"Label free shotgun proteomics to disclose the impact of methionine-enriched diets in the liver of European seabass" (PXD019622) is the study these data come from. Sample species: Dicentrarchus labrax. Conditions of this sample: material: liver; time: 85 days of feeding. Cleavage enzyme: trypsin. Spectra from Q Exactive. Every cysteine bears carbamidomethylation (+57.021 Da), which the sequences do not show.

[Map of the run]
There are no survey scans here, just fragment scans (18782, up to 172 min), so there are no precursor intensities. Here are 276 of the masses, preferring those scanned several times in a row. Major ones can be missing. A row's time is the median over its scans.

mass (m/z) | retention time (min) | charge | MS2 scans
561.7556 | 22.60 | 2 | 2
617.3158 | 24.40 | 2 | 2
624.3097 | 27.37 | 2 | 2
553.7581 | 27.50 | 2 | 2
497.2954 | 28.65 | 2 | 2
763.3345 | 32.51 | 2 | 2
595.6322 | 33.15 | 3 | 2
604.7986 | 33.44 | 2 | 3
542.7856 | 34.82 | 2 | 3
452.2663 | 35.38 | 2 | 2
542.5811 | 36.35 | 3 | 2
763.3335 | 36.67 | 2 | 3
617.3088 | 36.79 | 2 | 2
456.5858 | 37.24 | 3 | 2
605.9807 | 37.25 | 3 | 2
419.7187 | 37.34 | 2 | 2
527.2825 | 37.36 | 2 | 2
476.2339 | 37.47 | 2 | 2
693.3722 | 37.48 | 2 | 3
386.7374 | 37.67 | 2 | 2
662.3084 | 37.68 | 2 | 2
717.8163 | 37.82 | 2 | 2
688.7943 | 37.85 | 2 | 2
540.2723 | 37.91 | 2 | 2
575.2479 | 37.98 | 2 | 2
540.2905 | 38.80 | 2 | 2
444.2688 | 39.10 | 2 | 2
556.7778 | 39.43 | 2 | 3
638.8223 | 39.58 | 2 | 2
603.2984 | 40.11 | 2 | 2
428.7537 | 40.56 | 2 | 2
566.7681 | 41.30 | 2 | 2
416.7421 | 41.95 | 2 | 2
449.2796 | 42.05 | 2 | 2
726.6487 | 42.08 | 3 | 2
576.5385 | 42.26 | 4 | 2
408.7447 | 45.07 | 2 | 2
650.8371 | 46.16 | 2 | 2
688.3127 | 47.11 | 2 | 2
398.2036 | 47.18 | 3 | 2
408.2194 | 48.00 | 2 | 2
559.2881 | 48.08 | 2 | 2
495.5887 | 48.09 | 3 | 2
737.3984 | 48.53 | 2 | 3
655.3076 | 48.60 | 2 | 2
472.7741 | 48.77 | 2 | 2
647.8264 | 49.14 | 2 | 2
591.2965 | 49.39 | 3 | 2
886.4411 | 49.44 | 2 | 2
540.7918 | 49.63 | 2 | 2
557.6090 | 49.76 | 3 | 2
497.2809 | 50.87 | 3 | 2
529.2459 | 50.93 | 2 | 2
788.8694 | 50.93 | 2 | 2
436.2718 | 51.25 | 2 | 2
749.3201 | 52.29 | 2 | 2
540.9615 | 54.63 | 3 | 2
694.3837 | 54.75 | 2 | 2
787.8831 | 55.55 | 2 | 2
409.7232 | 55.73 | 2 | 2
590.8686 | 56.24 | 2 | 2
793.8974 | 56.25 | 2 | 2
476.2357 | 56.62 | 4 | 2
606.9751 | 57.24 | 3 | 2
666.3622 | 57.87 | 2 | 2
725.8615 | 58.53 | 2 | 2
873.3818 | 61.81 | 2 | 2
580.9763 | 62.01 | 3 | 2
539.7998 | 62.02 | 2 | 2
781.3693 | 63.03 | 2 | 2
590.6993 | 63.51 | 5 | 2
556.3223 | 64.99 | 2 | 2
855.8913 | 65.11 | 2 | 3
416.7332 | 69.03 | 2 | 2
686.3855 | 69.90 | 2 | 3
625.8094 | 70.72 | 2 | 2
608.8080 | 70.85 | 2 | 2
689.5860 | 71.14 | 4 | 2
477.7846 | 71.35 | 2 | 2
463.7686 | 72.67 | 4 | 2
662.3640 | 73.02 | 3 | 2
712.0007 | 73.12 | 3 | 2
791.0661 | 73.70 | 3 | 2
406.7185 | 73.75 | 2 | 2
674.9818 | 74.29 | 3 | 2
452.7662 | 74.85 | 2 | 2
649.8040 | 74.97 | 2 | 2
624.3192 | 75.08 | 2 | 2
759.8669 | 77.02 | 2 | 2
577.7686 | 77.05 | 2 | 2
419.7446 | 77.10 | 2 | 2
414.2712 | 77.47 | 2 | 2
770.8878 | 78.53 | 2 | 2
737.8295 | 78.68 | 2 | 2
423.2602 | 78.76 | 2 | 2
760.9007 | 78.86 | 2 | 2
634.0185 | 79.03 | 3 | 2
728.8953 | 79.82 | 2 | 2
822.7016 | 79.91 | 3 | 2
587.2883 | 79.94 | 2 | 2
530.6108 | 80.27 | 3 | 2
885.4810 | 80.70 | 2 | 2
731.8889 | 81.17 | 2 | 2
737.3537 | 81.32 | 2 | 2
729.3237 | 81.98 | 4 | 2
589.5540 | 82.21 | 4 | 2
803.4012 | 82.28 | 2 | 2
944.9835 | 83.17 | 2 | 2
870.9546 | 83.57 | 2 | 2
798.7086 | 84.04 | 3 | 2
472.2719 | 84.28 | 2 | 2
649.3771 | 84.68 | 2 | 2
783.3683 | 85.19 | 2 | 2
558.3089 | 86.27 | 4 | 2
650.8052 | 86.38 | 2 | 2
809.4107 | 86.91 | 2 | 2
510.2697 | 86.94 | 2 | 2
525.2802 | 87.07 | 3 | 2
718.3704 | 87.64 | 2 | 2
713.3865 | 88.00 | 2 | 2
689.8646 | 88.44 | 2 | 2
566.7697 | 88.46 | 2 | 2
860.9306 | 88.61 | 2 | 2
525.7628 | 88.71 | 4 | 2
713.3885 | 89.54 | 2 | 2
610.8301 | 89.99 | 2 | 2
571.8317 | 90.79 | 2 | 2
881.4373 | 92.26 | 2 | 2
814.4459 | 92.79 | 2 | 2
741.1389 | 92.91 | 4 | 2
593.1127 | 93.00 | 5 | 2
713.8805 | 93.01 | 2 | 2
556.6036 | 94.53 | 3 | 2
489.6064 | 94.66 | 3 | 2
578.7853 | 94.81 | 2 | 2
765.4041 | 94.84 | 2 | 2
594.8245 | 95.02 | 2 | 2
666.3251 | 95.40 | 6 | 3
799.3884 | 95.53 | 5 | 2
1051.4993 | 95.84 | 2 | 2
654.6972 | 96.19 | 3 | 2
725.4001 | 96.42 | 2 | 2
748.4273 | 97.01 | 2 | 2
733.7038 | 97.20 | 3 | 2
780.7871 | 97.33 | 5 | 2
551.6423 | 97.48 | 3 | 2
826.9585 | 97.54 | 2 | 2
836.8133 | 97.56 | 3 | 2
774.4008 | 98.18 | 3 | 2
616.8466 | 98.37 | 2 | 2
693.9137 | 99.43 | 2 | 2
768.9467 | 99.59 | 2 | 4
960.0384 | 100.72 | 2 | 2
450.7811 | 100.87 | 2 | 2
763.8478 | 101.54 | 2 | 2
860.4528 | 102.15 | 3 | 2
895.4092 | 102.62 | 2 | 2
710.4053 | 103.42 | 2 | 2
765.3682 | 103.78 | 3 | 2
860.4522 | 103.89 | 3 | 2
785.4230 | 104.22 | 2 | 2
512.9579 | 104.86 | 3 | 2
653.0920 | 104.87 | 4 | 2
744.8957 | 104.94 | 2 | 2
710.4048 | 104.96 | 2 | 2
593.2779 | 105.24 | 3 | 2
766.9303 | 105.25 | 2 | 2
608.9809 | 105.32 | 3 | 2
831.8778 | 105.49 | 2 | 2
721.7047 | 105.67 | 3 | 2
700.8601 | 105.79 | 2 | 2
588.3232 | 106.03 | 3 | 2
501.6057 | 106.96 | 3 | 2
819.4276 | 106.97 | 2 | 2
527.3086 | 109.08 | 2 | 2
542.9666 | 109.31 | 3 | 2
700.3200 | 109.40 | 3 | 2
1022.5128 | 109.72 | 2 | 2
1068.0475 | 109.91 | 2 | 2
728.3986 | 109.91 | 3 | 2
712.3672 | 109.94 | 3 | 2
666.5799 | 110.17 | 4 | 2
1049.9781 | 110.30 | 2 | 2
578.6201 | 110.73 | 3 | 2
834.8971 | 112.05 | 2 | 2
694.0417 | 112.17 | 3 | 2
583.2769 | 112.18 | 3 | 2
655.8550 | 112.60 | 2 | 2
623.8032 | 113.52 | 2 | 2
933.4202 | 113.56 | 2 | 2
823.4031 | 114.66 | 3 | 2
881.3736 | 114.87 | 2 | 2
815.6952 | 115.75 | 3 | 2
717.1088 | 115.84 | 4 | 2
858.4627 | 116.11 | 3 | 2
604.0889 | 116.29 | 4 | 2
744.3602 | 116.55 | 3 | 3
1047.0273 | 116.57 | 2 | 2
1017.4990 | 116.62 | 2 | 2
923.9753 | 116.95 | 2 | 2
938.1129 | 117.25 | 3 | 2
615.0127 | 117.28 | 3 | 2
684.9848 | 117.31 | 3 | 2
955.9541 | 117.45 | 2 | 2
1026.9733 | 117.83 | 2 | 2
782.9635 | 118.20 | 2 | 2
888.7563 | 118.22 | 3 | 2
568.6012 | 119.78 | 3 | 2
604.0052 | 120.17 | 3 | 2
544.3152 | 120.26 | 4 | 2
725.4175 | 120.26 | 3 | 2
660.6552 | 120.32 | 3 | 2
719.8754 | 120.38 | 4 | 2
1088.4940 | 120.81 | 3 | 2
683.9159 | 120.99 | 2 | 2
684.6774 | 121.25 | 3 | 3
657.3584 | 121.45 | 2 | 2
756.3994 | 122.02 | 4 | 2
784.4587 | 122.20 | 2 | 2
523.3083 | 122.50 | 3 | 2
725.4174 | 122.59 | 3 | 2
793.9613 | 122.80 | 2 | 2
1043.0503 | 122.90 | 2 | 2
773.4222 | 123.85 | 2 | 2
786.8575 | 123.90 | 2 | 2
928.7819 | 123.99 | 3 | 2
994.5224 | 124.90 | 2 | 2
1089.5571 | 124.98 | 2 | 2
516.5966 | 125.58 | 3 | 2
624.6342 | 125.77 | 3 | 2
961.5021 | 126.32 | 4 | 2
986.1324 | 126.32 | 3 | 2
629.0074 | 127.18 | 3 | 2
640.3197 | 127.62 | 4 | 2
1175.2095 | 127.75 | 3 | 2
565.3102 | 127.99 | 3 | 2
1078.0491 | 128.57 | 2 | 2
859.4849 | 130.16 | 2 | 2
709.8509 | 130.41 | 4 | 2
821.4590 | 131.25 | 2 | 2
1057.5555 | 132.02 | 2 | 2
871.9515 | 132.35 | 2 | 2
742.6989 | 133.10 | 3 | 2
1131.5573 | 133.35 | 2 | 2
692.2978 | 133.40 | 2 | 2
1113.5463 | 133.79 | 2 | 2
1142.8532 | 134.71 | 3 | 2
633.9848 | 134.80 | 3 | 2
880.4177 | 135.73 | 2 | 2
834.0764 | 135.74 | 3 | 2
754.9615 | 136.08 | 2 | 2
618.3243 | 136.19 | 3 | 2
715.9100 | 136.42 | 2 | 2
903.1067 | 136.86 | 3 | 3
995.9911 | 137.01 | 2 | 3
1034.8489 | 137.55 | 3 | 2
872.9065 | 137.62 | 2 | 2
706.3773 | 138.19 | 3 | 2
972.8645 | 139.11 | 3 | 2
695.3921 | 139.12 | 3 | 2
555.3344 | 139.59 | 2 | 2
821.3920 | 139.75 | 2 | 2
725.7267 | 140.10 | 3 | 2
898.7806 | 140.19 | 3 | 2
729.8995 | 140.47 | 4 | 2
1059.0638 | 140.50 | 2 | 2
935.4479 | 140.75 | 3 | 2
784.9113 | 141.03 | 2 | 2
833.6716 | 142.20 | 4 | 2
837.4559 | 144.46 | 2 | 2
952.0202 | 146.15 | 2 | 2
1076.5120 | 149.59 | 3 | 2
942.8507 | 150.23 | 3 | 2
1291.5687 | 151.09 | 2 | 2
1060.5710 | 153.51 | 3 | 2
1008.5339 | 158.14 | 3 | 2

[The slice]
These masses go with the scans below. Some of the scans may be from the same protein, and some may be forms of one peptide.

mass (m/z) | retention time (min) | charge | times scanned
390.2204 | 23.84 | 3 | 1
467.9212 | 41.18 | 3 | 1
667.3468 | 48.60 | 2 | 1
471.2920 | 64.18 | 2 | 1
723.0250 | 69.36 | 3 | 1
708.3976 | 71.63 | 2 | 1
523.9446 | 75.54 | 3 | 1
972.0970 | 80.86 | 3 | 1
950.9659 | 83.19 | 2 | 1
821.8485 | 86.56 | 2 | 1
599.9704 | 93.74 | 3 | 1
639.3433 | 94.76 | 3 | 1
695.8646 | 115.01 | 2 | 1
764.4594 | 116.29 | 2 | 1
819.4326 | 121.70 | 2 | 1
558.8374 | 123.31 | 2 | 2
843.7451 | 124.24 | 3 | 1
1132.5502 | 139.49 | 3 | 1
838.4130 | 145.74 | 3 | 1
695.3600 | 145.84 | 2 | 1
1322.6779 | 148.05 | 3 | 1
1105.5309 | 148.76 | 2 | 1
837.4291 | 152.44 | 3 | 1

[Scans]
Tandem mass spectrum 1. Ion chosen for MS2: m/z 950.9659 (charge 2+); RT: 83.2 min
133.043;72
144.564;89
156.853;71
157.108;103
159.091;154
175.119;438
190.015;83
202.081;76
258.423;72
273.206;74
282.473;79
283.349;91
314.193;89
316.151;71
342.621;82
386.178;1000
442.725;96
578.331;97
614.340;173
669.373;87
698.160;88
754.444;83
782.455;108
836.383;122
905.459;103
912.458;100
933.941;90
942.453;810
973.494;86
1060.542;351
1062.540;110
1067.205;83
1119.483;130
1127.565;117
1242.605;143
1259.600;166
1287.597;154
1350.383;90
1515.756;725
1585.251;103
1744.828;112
Assignment: RNDGILLNACCPGWVR, probability 90%
Fragment annotation: C(cam) immonium (133.04), y1-H2O (157.11), W immonium (159.09), y1 (175.12), b3 (386.18), y5 (614.34), b6 (669.37), b7 (782.46), p-NH3++ (942.45), y9 (1119.48), b10 (1127.57), a11 (1259.60), b11 (1287.60), y13 (1515.76), y15 (1744.83)

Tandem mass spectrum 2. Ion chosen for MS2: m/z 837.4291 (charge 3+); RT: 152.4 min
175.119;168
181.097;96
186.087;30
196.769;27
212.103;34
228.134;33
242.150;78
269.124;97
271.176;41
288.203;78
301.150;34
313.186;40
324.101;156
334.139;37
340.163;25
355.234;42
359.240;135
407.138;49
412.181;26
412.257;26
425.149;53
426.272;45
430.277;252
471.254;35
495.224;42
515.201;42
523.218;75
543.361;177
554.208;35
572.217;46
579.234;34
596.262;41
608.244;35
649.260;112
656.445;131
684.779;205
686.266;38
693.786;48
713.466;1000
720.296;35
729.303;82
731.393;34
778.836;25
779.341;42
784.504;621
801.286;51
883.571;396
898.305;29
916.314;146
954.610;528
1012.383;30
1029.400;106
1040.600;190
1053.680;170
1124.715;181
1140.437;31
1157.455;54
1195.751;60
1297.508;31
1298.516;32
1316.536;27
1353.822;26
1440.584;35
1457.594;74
Assignment: YCTFNDDIQGTAAVAVAGLLAALR, probability 99%
Fragment annotation: y1 (175.12), internal QG (186.09), internal VAG (228.13), internal IQ (242.15), y2-NH3 (271.18), y2 (288.20), internal GTAA (301.15), internal AAVA (313.19), b2 (324.10), internal AGLL (355.23), y3 (359.24), b3-H2O (407.14), b3 (425.15), y4 (430.28), y5 (543.36), b4-H2O (554.21), b4 (572.22), y6 (656.45), b5 (686.27), y7 (713.47), y8 (784.50), b6 (801.29), y9 (883.57), b7-H2O (898.31), b7 (916.31), y10 (954.61), b8 (1029.40), y11 (1053.68), y12 (1124.72), b9-NH3 (1140.44), b9 (1157.46), y13 (1195.75), b11-H2O (1297.51), b11-H2O iso1 (1298.52), y15 (1353.82), b13-NH3 (1440.58), b13 (1457.59)

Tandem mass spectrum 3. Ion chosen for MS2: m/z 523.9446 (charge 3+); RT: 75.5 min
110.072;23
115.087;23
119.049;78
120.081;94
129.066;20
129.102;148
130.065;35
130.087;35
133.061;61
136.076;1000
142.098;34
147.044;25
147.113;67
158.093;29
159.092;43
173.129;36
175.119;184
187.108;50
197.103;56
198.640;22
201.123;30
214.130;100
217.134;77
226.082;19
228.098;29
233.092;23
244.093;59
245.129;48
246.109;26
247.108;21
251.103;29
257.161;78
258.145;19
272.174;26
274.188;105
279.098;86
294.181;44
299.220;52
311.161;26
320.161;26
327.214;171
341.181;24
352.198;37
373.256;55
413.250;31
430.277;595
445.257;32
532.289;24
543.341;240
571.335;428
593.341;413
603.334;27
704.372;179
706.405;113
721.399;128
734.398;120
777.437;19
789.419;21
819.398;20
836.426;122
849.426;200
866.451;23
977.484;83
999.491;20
Assignment: GRIPFYDQYGVVR, probability 99%
Fragment annotation: F immonium (120.08), Y immonium (136.08), y1-NH3 (158.09), y1 (175.12), b2-NH3 (197.10), b2 (214.13), internal PF-CO (217.13), internal DQ (244.09), internal PF (245.13), internal YD-CO (251.10), y2-NH3 (257.16), y2 (274.19), internal YD (279.10), a3 (299.22), internal YGV (320.16), b3 (327.21), y3 (373.26), y4-NH3 (413.25), y4 (430.28), a5 (543.34), b5 (571.34), y5 (593.34), y6-NH3 (704.37), a6 (706.41), y6 (721.40), b6 (734.40), y7-NH3 (819.40), y7 (836.43), b7 (849.43), b8 (977.48), y8 (999.49)

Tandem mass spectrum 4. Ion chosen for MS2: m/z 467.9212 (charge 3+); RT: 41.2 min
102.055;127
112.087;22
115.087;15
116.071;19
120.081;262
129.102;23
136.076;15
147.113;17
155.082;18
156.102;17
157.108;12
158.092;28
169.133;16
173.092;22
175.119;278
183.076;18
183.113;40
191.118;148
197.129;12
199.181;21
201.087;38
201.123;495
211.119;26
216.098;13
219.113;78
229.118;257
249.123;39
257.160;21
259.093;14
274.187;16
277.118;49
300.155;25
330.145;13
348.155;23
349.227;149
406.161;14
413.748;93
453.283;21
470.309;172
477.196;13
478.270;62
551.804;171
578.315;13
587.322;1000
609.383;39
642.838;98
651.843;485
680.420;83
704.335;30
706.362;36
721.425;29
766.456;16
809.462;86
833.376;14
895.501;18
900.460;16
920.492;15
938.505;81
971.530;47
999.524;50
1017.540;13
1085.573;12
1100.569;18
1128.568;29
Assignment: no confident match

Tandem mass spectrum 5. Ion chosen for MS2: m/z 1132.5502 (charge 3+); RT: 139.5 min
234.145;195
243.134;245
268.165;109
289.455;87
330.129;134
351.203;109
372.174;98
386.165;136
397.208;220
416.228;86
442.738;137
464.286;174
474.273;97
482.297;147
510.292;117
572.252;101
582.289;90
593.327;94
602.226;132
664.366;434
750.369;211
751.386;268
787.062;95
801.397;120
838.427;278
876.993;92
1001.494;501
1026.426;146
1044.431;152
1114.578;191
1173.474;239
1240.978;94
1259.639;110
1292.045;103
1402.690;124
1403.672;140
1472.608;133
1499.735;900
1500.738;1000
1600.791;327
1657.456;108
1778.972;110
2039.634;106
Assignment: LEEAEEDDLELEGPLLTPGSGSIYSSPGLYSK, probability 99%
Fragment annotation: y2 (234.15), b2 (243.13), internal GPL (268.17), internal EEA (330.13), b3 (372.17), internal PGSGS (386.17), y3 (397.21), y4 (510.29), b5 (572.25), y6 (664.37), y15++ (750.37), y7 (751.39), y8 (838.43), y9 (1001.49), b9-H2O (1026.43), b9 (1044.43), y10 (1114.58), b10 (1173.47), y14 (1402.69), y27-H2O++ (1403.67), b13 (1472.61), y15 (1499.74), y15 iso1 (1500.74), y16 (1600.79)

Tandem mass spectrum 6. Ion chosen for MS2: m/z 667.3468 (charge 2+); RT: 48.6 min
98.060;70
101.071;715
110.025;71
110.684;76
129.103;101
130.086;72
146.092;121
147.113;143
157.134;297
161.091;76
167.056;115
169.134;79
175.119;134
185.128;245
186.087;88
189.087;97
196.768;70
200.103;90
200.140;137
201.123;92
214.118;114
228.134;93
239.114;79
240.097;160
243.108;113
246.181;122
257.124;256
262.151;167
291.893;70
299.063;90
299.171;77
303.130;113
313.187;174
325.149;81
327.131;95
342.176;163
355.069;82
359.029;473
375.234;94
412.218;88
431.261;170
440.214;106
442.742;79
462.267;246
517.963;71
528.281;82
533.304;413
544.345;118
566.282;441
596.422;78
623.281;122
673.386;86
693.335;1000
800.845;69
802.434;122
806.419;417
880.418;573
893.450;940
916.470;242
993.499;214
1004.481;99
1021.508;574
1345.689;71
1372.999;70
Assignment: LAQQSICASLSR, probability 99%
Fragment annotation: Q immonium (101.07), a2 (157.13), y1 (175.12), b2 (185.13), internal AQ (200.10), internal SI (201.12), internal QQ (257.12), y2 (262.15), b3 (313.19), y3 (375.23), y4 (462.27), b5 (528.28), y5 (533.30), y10-H2O++ (566.28), y6 (693.34), y7 (806.42), y8 (893.45), y9-NH3 (1004.48), y9 (1021.51)

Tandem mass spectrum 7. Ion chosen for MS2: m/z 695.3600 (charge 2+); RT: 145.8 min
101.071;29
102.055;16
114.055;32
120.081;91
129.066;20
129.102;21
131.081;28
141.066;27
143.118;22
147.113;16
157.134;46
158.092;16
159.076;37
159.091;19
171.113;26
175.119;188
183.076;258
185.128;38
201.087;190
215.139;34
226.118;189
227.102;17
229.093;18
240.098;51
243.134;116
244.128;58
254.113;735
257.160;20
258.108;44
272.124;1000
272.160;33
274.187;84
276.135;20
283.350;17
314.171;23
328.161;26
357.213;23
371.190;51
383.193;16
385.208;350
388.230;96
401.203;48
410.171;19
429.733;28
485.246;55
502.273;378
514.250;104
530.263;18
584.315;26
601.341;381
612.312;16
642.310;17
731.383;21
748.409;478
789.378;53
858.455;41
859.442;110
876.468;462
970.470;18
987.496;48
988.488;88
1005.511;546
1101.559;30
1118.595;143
Assignment: (+42.01)-ASALEQFVNNVR, probability 99%
Fragment annotation: Q immonium (101.07), E immonium (102.06), b1 (114.06), F immonium (120.08), internal SA-CO (131.08), internal SA-H2O (141.07), internal AL-CO (157.13), y1-NH3 (158.09), internal SA (159.08), y1 (175.12), b2-H2O (183.08), internal AL (185.13), b2 (201.09), internal LE-CO (215.14), internal NN (229.09), internal EQ-H2O (240.10), internal LE (243.13), a3 (244.13), b3-H2O (254.11), y2-NH3 (257.16), internal EQ (258.11), b3 (272.12), internal SAL (272.16), y2 (274.19), internal QF (276.14), internal ALE (314.17), internal VNN (328.16), a4 (357.21), internal LEQ (371.19), b4 (385.21), y3 (388.23), internal SALE (401.20), y4-NH3 (485.25), y4 (502.27), b5 (514.25), y5-NH3 (584.32), y5 (601.34), b6 (642.31), y6-NH3 (731.38), y6 (748.41), b7 (789.38), y7-NH3 (859.44), y7 (876.47), y8-H2O (987.50), y8-NH3 (988.49), y8 (1005.51), y9-NH3 (1101.56), y9 (1118.60)

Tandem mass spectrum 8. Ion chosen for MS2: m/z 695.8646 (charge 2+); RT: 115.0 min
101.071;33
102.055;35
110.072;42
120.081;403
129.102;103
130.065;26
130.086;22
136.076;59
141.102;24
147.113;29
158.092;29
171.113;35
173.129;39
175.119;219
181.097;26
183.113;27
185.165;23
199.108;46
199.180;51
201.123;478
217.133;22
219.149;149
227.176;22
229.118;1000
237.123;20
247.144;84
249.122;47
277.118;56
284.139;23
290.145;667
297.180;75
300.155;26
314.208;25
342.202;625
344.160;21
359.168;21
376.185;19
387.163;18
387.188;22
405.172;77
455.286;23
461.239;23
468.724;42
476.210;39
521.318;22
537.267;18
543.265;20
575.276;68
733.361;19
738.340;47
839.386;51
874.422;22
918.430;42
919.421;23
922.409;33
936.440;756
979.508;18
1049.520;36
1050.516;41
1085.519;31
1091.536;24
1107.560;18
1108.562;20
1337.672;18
Assignment: DLLIPTYVAN(+0.98)DR, probability 99%
Fragment annotation: Y immonium (136.08), y1-NH3 (158.09), internal VA (171.11), y1 (175.12), internal PT-H2O (181.10), internal PT (199.11), internal LL-CO (199.18), a2 (201.12), internal LL (227.18), b2 (229.12), y2 (290.15), a3 (314.21), b3 (342.20), y3-H2O (387.16), y3 (405.17), b4 (455.29), internal PTYV (461.24), y8++ (468.72), y4 (476.21), y5 (575.28), y6 (738.34), y7 (839.39), y8-H2O (918.43), y8-NH3 (919.42), y8 (936.44), y9 (1049.52), y9 iso1 (1050.52)

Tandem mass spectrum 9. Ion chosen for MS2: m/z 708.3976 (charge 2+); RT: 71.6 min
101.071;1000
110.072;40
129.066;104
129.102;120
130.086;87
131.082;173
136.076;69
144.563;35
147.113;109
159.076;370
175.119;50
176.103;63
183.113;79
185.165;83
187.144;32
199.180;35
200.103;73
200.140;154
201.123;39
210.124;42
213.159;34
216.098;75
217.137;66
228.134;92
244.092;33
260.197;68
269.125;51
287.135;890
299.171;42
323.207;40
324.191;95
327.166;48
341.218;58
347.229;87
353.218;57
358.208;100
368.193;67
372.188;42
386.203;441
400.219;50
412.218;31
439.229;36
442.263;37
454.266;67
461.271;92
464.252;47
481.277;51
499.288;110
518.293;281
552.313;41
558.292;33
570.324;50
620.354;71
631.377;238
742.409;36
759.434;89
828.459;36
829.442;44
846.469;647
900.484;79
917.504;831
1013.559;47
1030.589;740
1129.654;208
Assignment: SAQVLASQLGNSLK, probability 99%
Fragment annotation: Q immonium (101.07), y1-H2O (129.10), y1-NH3 (130.09), a2 (131.08), y1 (147.11), b2 (159.08), internal SL-H2O (183.11), internal VL-CO (185.17), internal AQ (200.10), internal QV-CO (200.14), internal SL (201.12), internal VL (213.16), internal SQ (216.10), internal QV (228.13), y2 (260.20), b3-H2O (269.13), b3 (287.14), internal AQV (299.17), internal QVL (341.22), y3 (347.23), a4 (358.21), b4-H2O (368.19), internal LGNS (372.19), b4 (386.20), internal LASQ (400.22), y4 (461.27), b5-H2O (481.28), b5 (499.29), y5 (518.29), b6-H2O (552.31), b6 (570.32), y12-H2O++ (620.35), y6 (631.38), y7-NH3 (742.41), y7 (759.43), y8-H2O (828.46), y8-NH3 (829.44), y8 (846.47), y9-NH3 (900.48), y9 (917.50), y10-NH3 (1013.56), y10 (1030.59), y11 (1129.65)

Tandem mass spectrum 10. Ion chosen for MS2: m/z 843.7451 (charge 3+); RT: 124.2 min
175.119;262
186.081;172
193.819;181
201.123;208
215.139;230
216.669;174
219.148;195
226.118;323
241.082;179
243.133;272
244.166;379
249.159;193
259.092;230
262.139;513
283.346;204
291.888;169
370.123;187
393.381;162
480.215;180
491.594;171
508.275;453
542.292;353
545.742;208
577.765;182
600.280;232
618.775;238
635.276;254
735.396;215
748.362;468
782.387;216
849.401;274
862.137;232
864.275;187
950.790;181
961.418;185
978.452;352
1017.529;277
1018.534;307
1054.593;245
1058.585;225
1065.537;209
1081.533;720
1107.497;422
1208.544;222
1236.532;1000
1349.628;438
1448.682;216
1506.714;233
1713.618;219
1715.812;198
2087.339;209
Assignment: FRSEDITEEELVGLM(+15.99)QQFVDK, probability 99%
Fragment annotation: internal IT (215.14), internal EE-H2O (241.08), internal EL (243.13), internal EE (259.09), y2 (262.14), y4 (508.28), b9-NH3++ (545.74), b10++ (618.78), b5 (635.28), b6 (748.36), b7 (849.40), b8-NH3 (961.42), b8 (978.45), y9-CH4SO (1017.53), y9-CH4SO iso1 (1018.53), y9 (1081.53), b9 (1107.50), a10 (1208.54), b10 (1236.53), b11 (1349.63), b12 (1448.68)

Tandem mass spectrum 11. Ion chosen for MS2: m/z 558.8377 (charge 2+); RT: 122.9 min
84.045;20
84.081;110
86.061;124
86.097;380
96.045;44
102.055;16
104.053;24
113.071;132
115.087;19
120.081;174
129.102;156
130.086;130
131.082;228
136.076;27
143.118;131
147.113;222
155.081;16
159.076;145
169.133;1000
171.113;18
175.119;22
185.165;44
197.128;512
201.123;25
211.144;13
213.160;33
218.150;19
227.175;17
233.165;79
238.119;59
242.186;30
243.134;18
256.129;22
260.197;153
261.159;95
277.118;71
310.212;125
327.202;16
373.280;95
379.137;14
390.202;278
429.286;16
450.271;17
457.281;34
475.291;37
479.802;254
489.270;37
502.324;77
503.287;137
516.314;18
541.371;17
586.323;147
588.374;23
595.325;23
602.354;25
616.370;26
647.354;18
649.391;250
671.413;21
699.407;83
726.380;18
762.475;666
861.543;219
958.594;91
Assignment: GTPVLFEILK, probability 99%
Fragment annotation: E-H2O immonium (84.05), K-NH3 immonium (84.08), L/I immonium (86.10), E immonium (102.06), F immonium (120.08), y1-H2O (129.10), y1-NH3 (130.09), a2 (131.08), y1 (147.11), b2 (159.08), internal PV-CO (169.13), internal VL-CO (185.17), internal PV (197.13), internal VL (213.16), internal IL (227.18), internal LF-CO (233.17), b3-H2O (238.12), y2-H2O (242.19), internal EI (243.13), b3 (256.13), y2 (260.20), internal LF (261.16), internal FE (277.12), internal PVL (310.21), y3 (373.28), internal LFE (390.20), b5-H2O (450.27), internal PVLF (457.28), y8++ (479.80), internal VLFE (489.27), y4 (502.32), internal LFEI (503.29), internal PVLFE (586.32), y5 (649.39), internal PVLFEI (699.41), b7-H2O (726.38), y6 (762.48), y7 (861.54), y8 (958.59)

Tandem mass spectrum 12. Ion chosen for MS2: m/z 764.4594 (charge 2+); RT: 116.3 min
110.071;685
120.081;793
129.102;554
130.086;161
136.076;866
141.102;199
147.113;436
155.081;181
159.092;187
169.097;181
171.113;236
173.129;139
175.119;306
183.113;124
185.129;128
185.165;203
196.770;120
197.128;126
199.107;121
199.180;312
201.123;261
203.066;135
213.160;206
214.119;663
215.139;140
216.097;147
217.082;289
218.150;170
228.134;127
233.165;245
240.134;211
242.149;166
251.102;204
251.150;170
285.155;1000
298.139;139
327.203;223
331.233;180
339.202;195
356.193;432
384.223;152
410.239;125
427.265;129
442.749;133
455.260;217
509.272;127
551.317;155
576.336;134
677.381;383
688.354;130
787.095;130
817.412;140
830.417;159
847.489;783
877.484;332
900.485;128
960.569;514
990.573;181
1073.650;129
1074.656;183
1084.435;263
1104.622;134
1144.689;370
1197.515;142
Assignment: VNAVAILGITGSTLAK, probability 99%
Fragment annotation: y1-H2O (129.10), y1-NH3 (130.09), y1 (147.11), y2-NH3 (201.12), b2 (214.12), y2 (218.15), internal AVA (242.15), b3 (285.16), y3 (331.23), internal NAVA (356.19), b4 (384.22), a5 (427.27), b5 (455.26), b6-NH3 (551.32), y6 (576.34), y7 (677.38), y9 (847.49), y10 (960.57), y11 (1073.65), y12 (1144.69)

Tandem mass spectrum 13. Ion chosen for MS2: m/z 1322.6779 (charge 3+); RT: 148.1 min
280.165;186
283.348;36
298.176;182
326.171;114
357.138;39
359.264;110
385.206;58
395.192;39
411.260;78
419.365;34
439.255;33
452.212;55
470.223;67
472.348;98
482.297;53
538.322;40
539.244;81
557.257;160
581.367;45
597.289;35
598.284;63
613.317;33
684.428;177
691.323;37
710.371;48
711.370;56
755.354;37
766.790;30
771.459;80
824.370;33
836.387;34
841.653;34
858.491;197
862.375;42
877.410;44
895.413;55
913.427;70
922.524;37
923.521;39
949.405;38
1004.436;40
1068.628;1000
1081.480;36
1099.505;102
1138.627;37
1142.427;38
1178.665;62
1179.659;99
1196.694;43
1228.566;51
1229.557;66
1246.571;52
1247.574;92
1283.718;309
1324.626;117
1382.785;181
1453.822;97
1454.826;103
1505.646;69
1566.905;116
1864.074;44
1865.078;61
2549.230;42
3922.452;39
Assignment: DGSPLSPTSAWFGDSPLSEGNPSILAVSQPISSPDILVK, probability 99%
Fragment annotation: internal SPL-H2O (280.17), internal SPL (298.18), internal PDI (326.17), b4 (357.14), y3 (359.26), internal SPLS (385.21), internal PSIL (411.26), internal PDIL (439.26), b5-H2O (452.21), b5 (470.22), y4 (472.35), internal PSILA (482.30), internal PDILV (538.32), b6-H2O (539.24), b6 (557.26), internal PSILAV (581.37), internal PISSPD (597.29), internal PLSEGN (598.28), y6 (684.43), b8 (755.35), y7 (771.46), b9-H2O (824.37), y8 (858.49), b10-H2O (895.41), b10 (913.43), y10 (1068.63), b11 (1099.51), y11-H2O (1178.67), y11-NH3 (1179.66), y11 (1196.69), b12-H2O (1228.57), b12 (1246.57), y12 (1283.72), y13 (1382.79), y14 (1453.82), y14 iso1 (1454.83), b15 (1505.65), y15 (1566.91), y18 (1864.07), y18 iso1 (1865.08)

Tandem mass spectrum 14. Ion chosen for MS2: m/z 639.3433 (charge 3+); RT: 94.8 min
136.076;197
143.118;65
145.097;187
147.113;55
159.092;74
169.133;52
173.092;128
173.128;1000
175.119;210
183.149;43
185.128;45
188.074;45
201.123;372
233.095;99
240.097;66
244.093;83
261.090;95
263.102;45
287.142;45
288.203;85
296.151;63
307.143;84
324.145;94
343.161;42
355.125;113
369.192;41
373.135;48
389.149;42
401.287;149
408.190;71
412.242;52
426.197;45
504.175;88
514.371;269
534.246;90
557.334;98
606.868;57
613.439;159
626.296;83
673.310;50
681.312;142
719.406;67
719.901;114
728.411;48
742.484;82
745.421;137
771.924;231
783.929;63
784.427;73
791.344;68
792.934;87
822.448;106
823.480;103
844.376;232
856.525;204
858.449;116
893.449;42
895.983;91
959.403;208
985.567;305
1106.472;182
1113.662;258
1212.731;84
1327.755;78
Assignment: SLMEQDVKENEVLLLR, probability 99%
Fragment annotation: a2 (173.13), y1 (175.12), b2 (201.12), internal ME-CO (233.10), internal QD (244.09), internal ME (261.09), y2 (288.20), internal QDV (343.16), internal EQD-H2O (355.13), internal EQD (373.14), internal MEQ (389.15), y3 (401.29), internal MEQD (504.18), y4 (514.37), y9++ (557.33), y10++ (606.87), y5 (613.44), y12-H2O++ (719.41), y12-NH3++ (719.90), y12++ (728.41), y6 (742.48), y13-H2O++ (783.93), y13-NH3++ (784.43), y13++ (792.93), y7 (856.53), y14++ (858.45), y8 (985.57), y9 (1113.66), y10 (1212.73), y11 (1327.76)

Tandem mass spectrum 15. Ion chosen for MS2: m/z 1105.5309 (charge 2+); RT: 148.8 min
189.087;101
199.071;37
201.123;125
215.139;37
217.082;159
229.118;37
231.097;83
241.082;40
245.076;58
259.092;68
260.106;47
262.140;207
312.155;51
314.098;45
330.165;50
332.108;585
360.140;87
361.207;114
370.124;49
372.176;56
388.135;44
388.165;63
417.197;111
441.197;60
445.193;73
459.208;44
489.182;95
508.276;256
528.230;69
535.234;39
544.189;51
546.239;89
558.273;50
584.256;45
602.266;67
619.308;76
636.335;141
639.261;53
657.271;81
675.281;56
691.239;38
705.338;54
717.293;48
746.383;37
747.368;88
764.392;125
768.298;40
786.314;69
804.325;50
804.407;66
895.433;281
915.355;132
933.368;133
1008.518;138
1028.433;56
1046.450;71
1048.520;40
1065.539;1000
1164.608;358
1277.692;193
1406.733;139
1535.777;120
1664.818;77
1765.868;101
Assignment: SEDITEEELVGLMQQFVDK, probability 99%
Fragment annotation: a2 (189.09), b2-H2O (199.07), internal DI-CO (201.12), internal IT (215.14), b2 (217.08), internal DI (229.12), internal TE (231.10), internal EE-H2O (241.08), internal ED (245.08), internal EE (259.09), internal MQ (260.11), y2 (262.14), internal DIT-H2O (312.16), b3-H2O (314.10), internal DIT (330.17), b3 (332.11), internal TEE (360.14), y3 (361.21), internal EEE-H2O (370.12), internal EEL (372.18), internal EEE (388.14), internal MQQ (388.17), a4 (417.20), b4 (445.19), internal EDIT (459.21), internal TEEE (489.18), y4 (508.28), b5-H2O (528.23), internal MQQF (535.23), b5 (546.24), y5-NH3 (619.31), y5 (636.34), b6-H2O (657.27), b6 (675.28), y6-H2O (746.38), y6-NH3 (747.37), y6 (764.39), b7-H2O (786.31), b7 (804.33), y7 (895.43), b8-H2O (915.36), b8 (933.37), y8 (1008.52), b9-H2O (1028.43), b9 (1046.45), y9-NH3 (1048.52), y9 (1065.54), y10 (1164.61), y11 (1277.69), y12 (1406.73), y13 (1535.78), y14 (1664.82), y15 (1765.87)

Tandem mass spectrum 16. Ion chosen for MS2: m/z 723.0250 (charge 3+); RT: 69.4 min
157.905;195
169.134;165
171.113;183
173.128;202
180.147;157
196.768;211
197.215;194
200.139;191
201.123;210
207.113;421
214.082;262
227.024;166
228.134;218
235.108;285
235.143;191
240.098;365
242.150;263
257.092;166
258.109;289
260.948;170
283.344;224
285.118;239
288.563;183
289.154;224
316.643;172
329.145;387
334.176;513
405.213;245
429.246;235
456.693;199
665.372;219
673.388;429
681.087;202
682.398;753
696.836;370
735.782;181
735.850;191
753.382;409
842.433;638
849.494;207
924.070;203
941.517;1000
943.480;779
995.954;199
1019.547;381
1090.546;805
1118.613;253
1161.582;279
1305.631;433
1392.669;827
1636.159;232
Assignment: GLYAEQLSGSAFTCPRPANK, probability 99%
Fragment annotation: b2 (171.11), internal LS-CO (173.13), internal LS (201.12), internal YA-CO (207.11), internal YA (235.11), internal EQ-H2O (240.10), internal QL (242.15), internal EQ (258.11), internal AEQ (329.15), b3 (334.18), b4 (405.21), y4 (429.25), y6-NH3 (665.37), y6 (682.40), y13++ (696.84), y14++ (753.38), y7 (842.43), y8 (943.48), y9 (1090.55), y10 (1161.58), y12 (1305.63), y13 (1392.67)

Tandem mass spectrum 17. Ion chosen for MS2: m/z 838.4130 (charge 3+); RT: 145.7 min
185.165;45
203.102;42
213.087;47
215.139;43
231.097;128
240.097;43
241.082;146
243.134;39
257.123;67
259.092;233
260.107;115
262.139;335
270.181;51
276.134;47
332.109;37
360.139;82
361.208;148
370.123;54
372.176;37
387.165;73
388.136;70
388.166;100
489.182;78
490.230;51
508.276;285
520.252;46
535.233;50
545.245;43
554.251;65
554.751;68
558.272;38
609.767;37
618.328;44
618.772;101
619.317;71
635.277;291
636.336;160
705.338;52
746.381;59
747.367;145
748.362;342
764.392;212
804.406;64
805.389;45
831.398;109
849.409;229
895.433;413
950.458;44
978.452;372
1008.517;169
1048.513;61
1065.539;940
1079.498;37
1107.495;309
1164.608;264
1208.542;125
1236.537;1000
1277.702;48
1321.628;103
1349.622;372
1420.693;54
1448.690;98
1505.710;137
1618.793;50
Against scan 10, this peptide measures about 16.00 Da lighter. Shared peaks include that scan's b8, b9, b10, b10++, b11, b12, y2 and y4. Moved by the same mass: that scan's y9 to 1065.54.
Assignment: FRSEDITEEELVGLMQQFVDK, probability 99%
Fragment annotation: internal TE-CO (203.10), internal TE-H2O (213.09), internal IT (215.14), internal TE (231.10), internal EE-H2O (241.08), internal EL (243.13), internal QQ (257.12), internal EE (259.09), internal MQ (260.11), y2 (262.14), internal LVG (270.18), internal QF (276.13), internal SED (332.11), internal TEE (360.14), y3 (361.21), internal EEE-H2O (370.12), internal EEL (372.18), internal EEE (388.14), internal MQQ (388.17), internal TEEE (489.18), internal QFVD (490.23), y4 (508.28), b4 (520.25), internal MQQF (535.23), b9-H2O++ (545.25), b9++ (554.25), b9++ iso1 (554.75), b10-H2O++ (609.77), y5-H2O (618.33), b10++ (618.77), b5 (635.28), y5 (636.34), y6-H2O (746.38), y6-NH3 (747.37), b6 (748.36), y6 (764.39), b7-H2O (831.40), b7 (849.41), y7 (895.43), a8 (950.46), b8 (978.45), y8 (1008.52), y9-NH3 (1048.51), y9 (1065.54), a9 (1079.50), b9 (1107.50), y10 (1164.61), a10 (1208.54), b10 (1236.54), y11 (1277.70), a11 (1321.63), b11 (1349.62), a12 (1420.69), b12 (1448.69), b13 (1505.71), b14 (1618.79)

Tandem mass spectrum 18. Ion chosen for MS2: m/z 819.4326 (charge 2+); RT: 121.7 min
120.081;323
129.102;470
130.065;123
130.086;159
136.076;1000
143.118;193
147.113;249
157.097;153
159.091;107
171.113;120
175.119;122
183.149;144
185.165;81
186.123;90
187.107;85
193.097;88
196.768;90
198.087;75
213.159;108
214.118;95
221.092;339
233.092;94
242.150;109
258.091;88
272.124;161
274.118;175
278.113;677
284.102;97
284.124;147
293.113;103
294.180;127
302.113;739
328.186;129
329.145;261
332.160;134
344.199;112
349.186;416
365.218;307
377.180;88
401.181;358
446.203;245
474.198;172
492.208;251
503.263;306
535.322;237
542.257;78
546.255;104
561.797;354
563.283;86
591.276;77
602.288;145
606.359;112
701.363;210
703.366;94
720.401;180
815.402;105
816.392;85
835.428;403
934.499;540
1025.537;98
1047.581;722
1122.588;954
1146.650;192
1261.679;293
Assignment: YGGVDVLVN(+0.98)NAGIAFK, probability 98%
Fragment annotation: F immonium (120.08), y1-H2O (129.10), y1-NH3 (130.09), Y immonium (136.08), internal GI-CO (143.12), y1 (147.11), internal GV (157.10), internal GI (171.11), internal VL-CO (185.17), a2 (193.10), internal VL (213.16), internal GGV (214.12), b2 (221.09), internal AGI (242.15), internal GVD (272.12), b3 (278.11), y2 (294.18), internal DVL (328.19), internal VN(+0.98)N (329.15), a4 (349.19), y3 (365.22), b4 (377.18), b5-H2O (474.20), b5 (492.21), y5 (535.32), a6 (563.28), b6 (591.28), y6 (606.36), y7 (720.40), y8 (835.43), y9 (934.50), y10 (1047.58), y11 (1146.65), y12 (1261.68)

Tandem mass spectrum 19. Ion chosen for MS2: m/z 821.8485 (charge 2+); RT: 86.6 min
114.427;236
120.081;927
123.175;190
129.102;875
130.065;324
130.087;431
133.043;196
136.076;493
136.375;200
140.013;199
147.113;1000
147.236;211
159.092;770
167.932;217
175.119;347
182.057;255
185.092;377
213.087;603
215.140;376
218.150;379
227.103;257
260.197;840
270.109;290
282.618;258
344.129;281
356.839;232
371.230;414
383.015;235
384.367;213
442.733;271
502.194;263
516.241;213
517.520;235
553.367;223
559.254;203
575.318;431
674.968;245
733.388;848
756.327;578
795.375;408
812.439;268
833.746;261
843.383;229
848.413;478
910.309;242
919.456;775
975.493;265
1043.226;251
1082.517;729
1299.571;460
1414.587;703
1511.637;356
Assignment: MPDGCYADGTWELK, probability 99%
Fragment annotation: y1-H2O (129.10), y1-NH3 (130.09), C(cam) immonium (133.04), Y immonium (136.08), y1 (147.11), W immonium (159.09), internal PD-CO (185.09), internal PD (213.09), y2 (260.20), internal PDG (270.11), b3 (344.13), y3-H2O (371.23), y4 (575.32), y6 (733.39), y13++ (756.33), y7 (848.41), b8 (910.31), y8 (919.46), y9 (1082.52), y11 (1299.57), y12 (1414.59), y13 (1511.64)

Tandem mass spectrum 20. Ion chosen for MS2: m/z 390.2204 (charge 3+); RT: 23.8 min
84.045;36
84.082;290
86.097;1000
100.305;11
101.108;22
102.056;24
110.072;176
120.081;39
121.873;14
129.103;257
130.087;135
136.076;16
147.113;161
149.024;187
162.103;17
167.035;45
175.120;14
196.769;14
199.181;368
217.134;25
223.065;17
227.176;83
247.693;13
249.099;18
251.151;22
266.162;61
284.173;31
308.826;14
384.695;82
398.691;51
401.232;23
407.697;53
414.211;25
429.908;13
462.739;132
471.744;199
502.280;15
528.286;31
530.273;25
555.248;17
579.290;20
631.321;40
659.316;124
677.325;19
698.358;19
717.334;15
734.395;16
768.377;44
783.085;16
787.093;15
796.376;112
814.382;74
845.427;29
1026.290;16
Assignment: ILPFREEHK, probability 99%
Fragment annotation: E-H2O immonium (84.05), K-NH3 immonium (84.08), L/I immonium (86.10), K immonium (101.11), E immonium (102.06), H immonium (110.07), F immonium (120.08), y1-H2O (129.10), y1-NH3 (130.09), y1 (147.11), a2 (199.18), b2 (227.18), y2-H2O (266.16), y2 (284.17), internal PFR (401.23), y6-H2O++ (414.21), y7-H2O++ (462.74), y7++ (471.74), y8++ (528.29), internal PFRE (530.27), internal PFREE (659.32), y5 (698.36), internal PFREEH (796.38), y6 (845.43)

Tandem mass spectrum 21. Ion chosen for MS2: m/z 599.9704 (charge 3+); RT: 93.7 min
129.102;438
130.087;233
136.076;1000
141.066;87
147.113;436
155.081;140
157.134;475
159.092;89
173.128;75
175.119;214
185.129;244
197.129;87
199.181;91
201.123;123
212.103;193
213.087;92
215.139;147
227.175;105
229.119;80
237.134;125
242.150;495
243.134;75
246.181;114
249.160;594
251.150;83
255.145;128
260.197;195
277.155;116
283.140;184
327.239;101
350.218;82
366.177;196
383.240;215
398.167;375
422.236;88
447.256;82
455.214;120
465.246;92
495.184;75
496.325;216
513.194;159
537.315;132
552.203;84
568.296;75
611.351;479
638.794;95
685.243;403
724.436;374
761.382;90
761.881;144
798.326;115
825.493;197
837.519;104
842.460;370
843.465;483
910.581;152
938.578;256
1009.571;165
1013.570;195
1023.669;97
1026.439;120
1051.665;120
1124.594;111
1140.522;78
Assignment: IYPGGADN(+0.98)GDLLDIHVK, probability 98%
Fragment annotation: y1-H2O (129.10), y1-NH3 (130.09), Y immonium (136.08), y1 (147.11), internal PGG (212.10), y2 (246.18), a2 (249.16), b2 (277.16), internal PGGA (283.14), internal IHV (350.22), internal DIH (366.18), y3 (383.24), internal PGGAD (398.17), internal DIHV (465.25), y4 (496.33), internal PGGADN(+0.98) (513.19), y5 (611.35), y6 (724.44), y15++ (761.38), y15++ iso1 (761.88), y7 (837.52), y9 (1009.57), y10 (1124.59)

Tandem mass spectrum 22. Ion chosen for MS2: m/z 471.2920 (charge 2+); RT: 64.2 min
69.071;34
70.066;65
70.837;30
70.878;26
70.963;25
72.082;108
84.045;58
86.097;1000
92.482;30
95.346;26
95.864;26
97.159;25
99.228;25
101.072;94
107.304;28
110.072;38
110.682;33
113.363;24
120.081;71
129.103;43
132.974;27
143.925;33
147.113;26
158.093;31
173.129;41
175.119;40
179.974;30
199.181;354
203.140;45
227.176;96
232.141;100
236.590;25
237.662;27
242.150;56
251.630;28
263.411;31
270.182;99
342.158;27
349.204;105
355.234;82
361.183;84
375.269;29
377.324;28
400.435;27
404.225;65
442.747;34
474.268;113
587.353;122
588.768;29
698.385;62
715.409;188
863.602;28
Assignment: IIQLIEGR, probability 99%
Fragment annotation: E-H2O immonium (84.05), L/I immonium (86.10), Q immonium (101.07), y1-NH3 (158.09), y1 (175.12), a2 (199.18), b2 (227.18), y2 (232.14), internal IQ (242.15), y6-H2O++ (349.20), b3 (355.23), y3 (361.18), y4 (474.27), y5 (587.35), y6-NH3 (698.39), y6 (715.41)

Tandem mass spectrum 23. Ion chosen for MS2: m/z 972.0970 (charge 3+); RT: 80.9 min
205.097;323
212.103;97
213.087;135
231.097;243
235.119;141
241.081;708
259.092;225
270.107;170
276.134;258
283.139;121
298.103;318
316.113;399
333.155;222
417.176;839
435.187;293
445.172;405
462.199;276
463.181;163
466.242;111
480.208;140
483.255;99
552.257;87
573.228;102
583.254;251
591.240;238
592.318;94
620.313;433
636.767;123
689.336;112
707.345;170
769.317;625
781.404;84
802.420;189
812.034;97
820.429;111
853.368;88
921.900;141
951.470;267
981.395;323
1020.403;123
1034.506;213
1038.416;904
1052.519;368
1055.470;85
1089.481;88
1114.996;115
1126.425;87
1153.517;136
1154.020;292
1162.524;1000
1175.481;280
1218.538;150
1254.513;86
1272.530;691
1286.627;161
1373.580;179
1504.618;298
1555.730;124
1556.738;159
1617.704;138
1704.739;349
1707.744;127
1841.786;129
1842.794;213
Assignment: EEGFQPGGASLHSIMTPHGPDGECFEK, probability 99%
Fragment annotation: internal GF (205.10), internal PGG (212.10), internal PD (213.09), a2 (231.10), internal PH (235.12), b2-H2O (241.08), b2 (259.09), internal GPD (270.11), internal FQ (276.13), internal QPG (283.14), b3-H2O (298.10), b3 (316.11), internal GFQ (333.16), a4 (435.19), b4-H2O (445.17), internal EGFQ (462.20), b4 (463.18), internal PGGASL (483.26), b5-H2O (573.23), y4 (583.25), b5 (591.24), y11++ (636.77), y6 (769.32), y8 (981.40), y9-H2O (1020.40), y9 (1038.42), b11-H2O (1055.47), y22-H2O++ (1153.52), y22-NH3++ (1154.02), y22++ (1162.52), y10 (1175.48), y11-H2O (1254.51), y11 (1272.53), y12 (1373.58), y13 (1504.62), y14 (1617.70), y15 (1704.74), y16 (1841.79), y16 iso1 (1842.79)

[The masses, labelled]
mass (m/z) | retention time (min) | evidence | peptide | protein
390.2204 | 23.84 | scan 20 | ILPFREEHK | h6pd
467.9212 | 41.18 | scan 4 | unlabelled | -
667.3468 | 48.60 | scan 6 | LAQQSICASLSR | bpnt1
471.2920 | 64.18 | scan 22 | IIQLIEGR | bpnt1
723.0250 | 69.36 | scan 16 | GLYAEQLSGSAFTCPRPANK | HGD
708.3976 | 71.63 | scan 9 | SAQVLASQLGNSLK | h6pd
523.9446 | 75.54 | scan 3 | GRIPFYDQYGVVR | h6pd
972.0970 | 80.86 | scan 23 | EEGFQPGGASLHSIMTPHGPDGECFEK | HGD
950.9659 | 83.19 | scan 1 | RNDGILLNACCPGWVR | cbr1
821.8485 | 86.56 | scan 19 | MPDGCYADGTWELK | fermt2
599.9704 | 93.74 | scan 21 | IYPGGADN(+0.98)GDLLDIHVK | h6pd
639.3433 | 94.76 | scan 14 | SLMEQDVKENEVLLLR | fermt2
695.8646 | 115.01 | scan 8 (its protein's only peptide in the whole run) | DLLIPTYVAN(+0.98)DR | EXPERA domain-containing protein (A0A8P4KEX0) (rests on one peptide)
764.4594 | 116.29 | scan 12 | VNAVAILGITGSTLAK | HEAT repeat containing 3 (A0A8P4JW97)
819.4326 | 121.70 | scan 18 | YGGVDVLVN(+0.98)NAGIAFK | cbr1
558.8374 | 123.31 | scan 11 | GTPVLFEILK | h6pd
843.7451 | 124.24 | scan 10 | FRSEDITEEELVGLM(+15.99)QQFVDK | cbr1
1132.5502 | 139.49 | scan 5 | LEEAEEDDLELEGPLLTPGSGSIYSSPGLYSK | fermt2
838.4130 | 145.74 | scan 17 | FRSEDITEEELVGLMQQFVDK | cbr1
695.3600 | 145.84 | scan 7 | (+42.01)-ASALEQFVNNVR | cops3
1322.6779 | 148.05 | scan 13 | DGSPLSPTSAWFGDSPLSEGNPSILAVSQPISSPDILVK | fermt2
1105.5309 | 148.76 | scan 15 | SEDITEEELVGLMQQFVDK | cbr1
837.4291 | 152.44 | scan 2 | YCTFNDDIQGTAAVAVAGLLAALR | me1

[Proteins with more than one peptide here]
- Scans 1, 10, 15, 17 and 18: 4 peptides of carbonyl reductase (NADPH) (cbr1, A0A1L2DSA5). These scans cover residues 79-94, 156-176 and 215-230 of its 275 residues.
- Scans 3, 9, 11, 20 and 21: 5 peptides of GDH/6PGL endoplasmic bifunctional protein (h6pd, A0A8P4G5N0). These scans cover residues 78-87, 187-200, 219-227, 254-266 and 501-517 of its 791 residues.
- Scans 5, 13, 14 and 19: 4 peptides of PH domain-containing protein (fermt2, A0A8C4EDD3). These scans cover residues 63-76, 209-240, 250-288 and 311-326 of its 739 residues.
- Scans 6 and 22: 2 peptides of 3'(2'),5'-bisphosphate nucleotidase 1 (bpnt1, A0A8C4IBN7). These scans cover residues 53-64 and 253-260 of its 337 residues.
- Scans 16 and 23: 2 peptides of Homogentisate 1,2-dioxygenase (HGD, E6ZIJ5). These scans cover residues 38-57 and 354-380 of its 443 residues.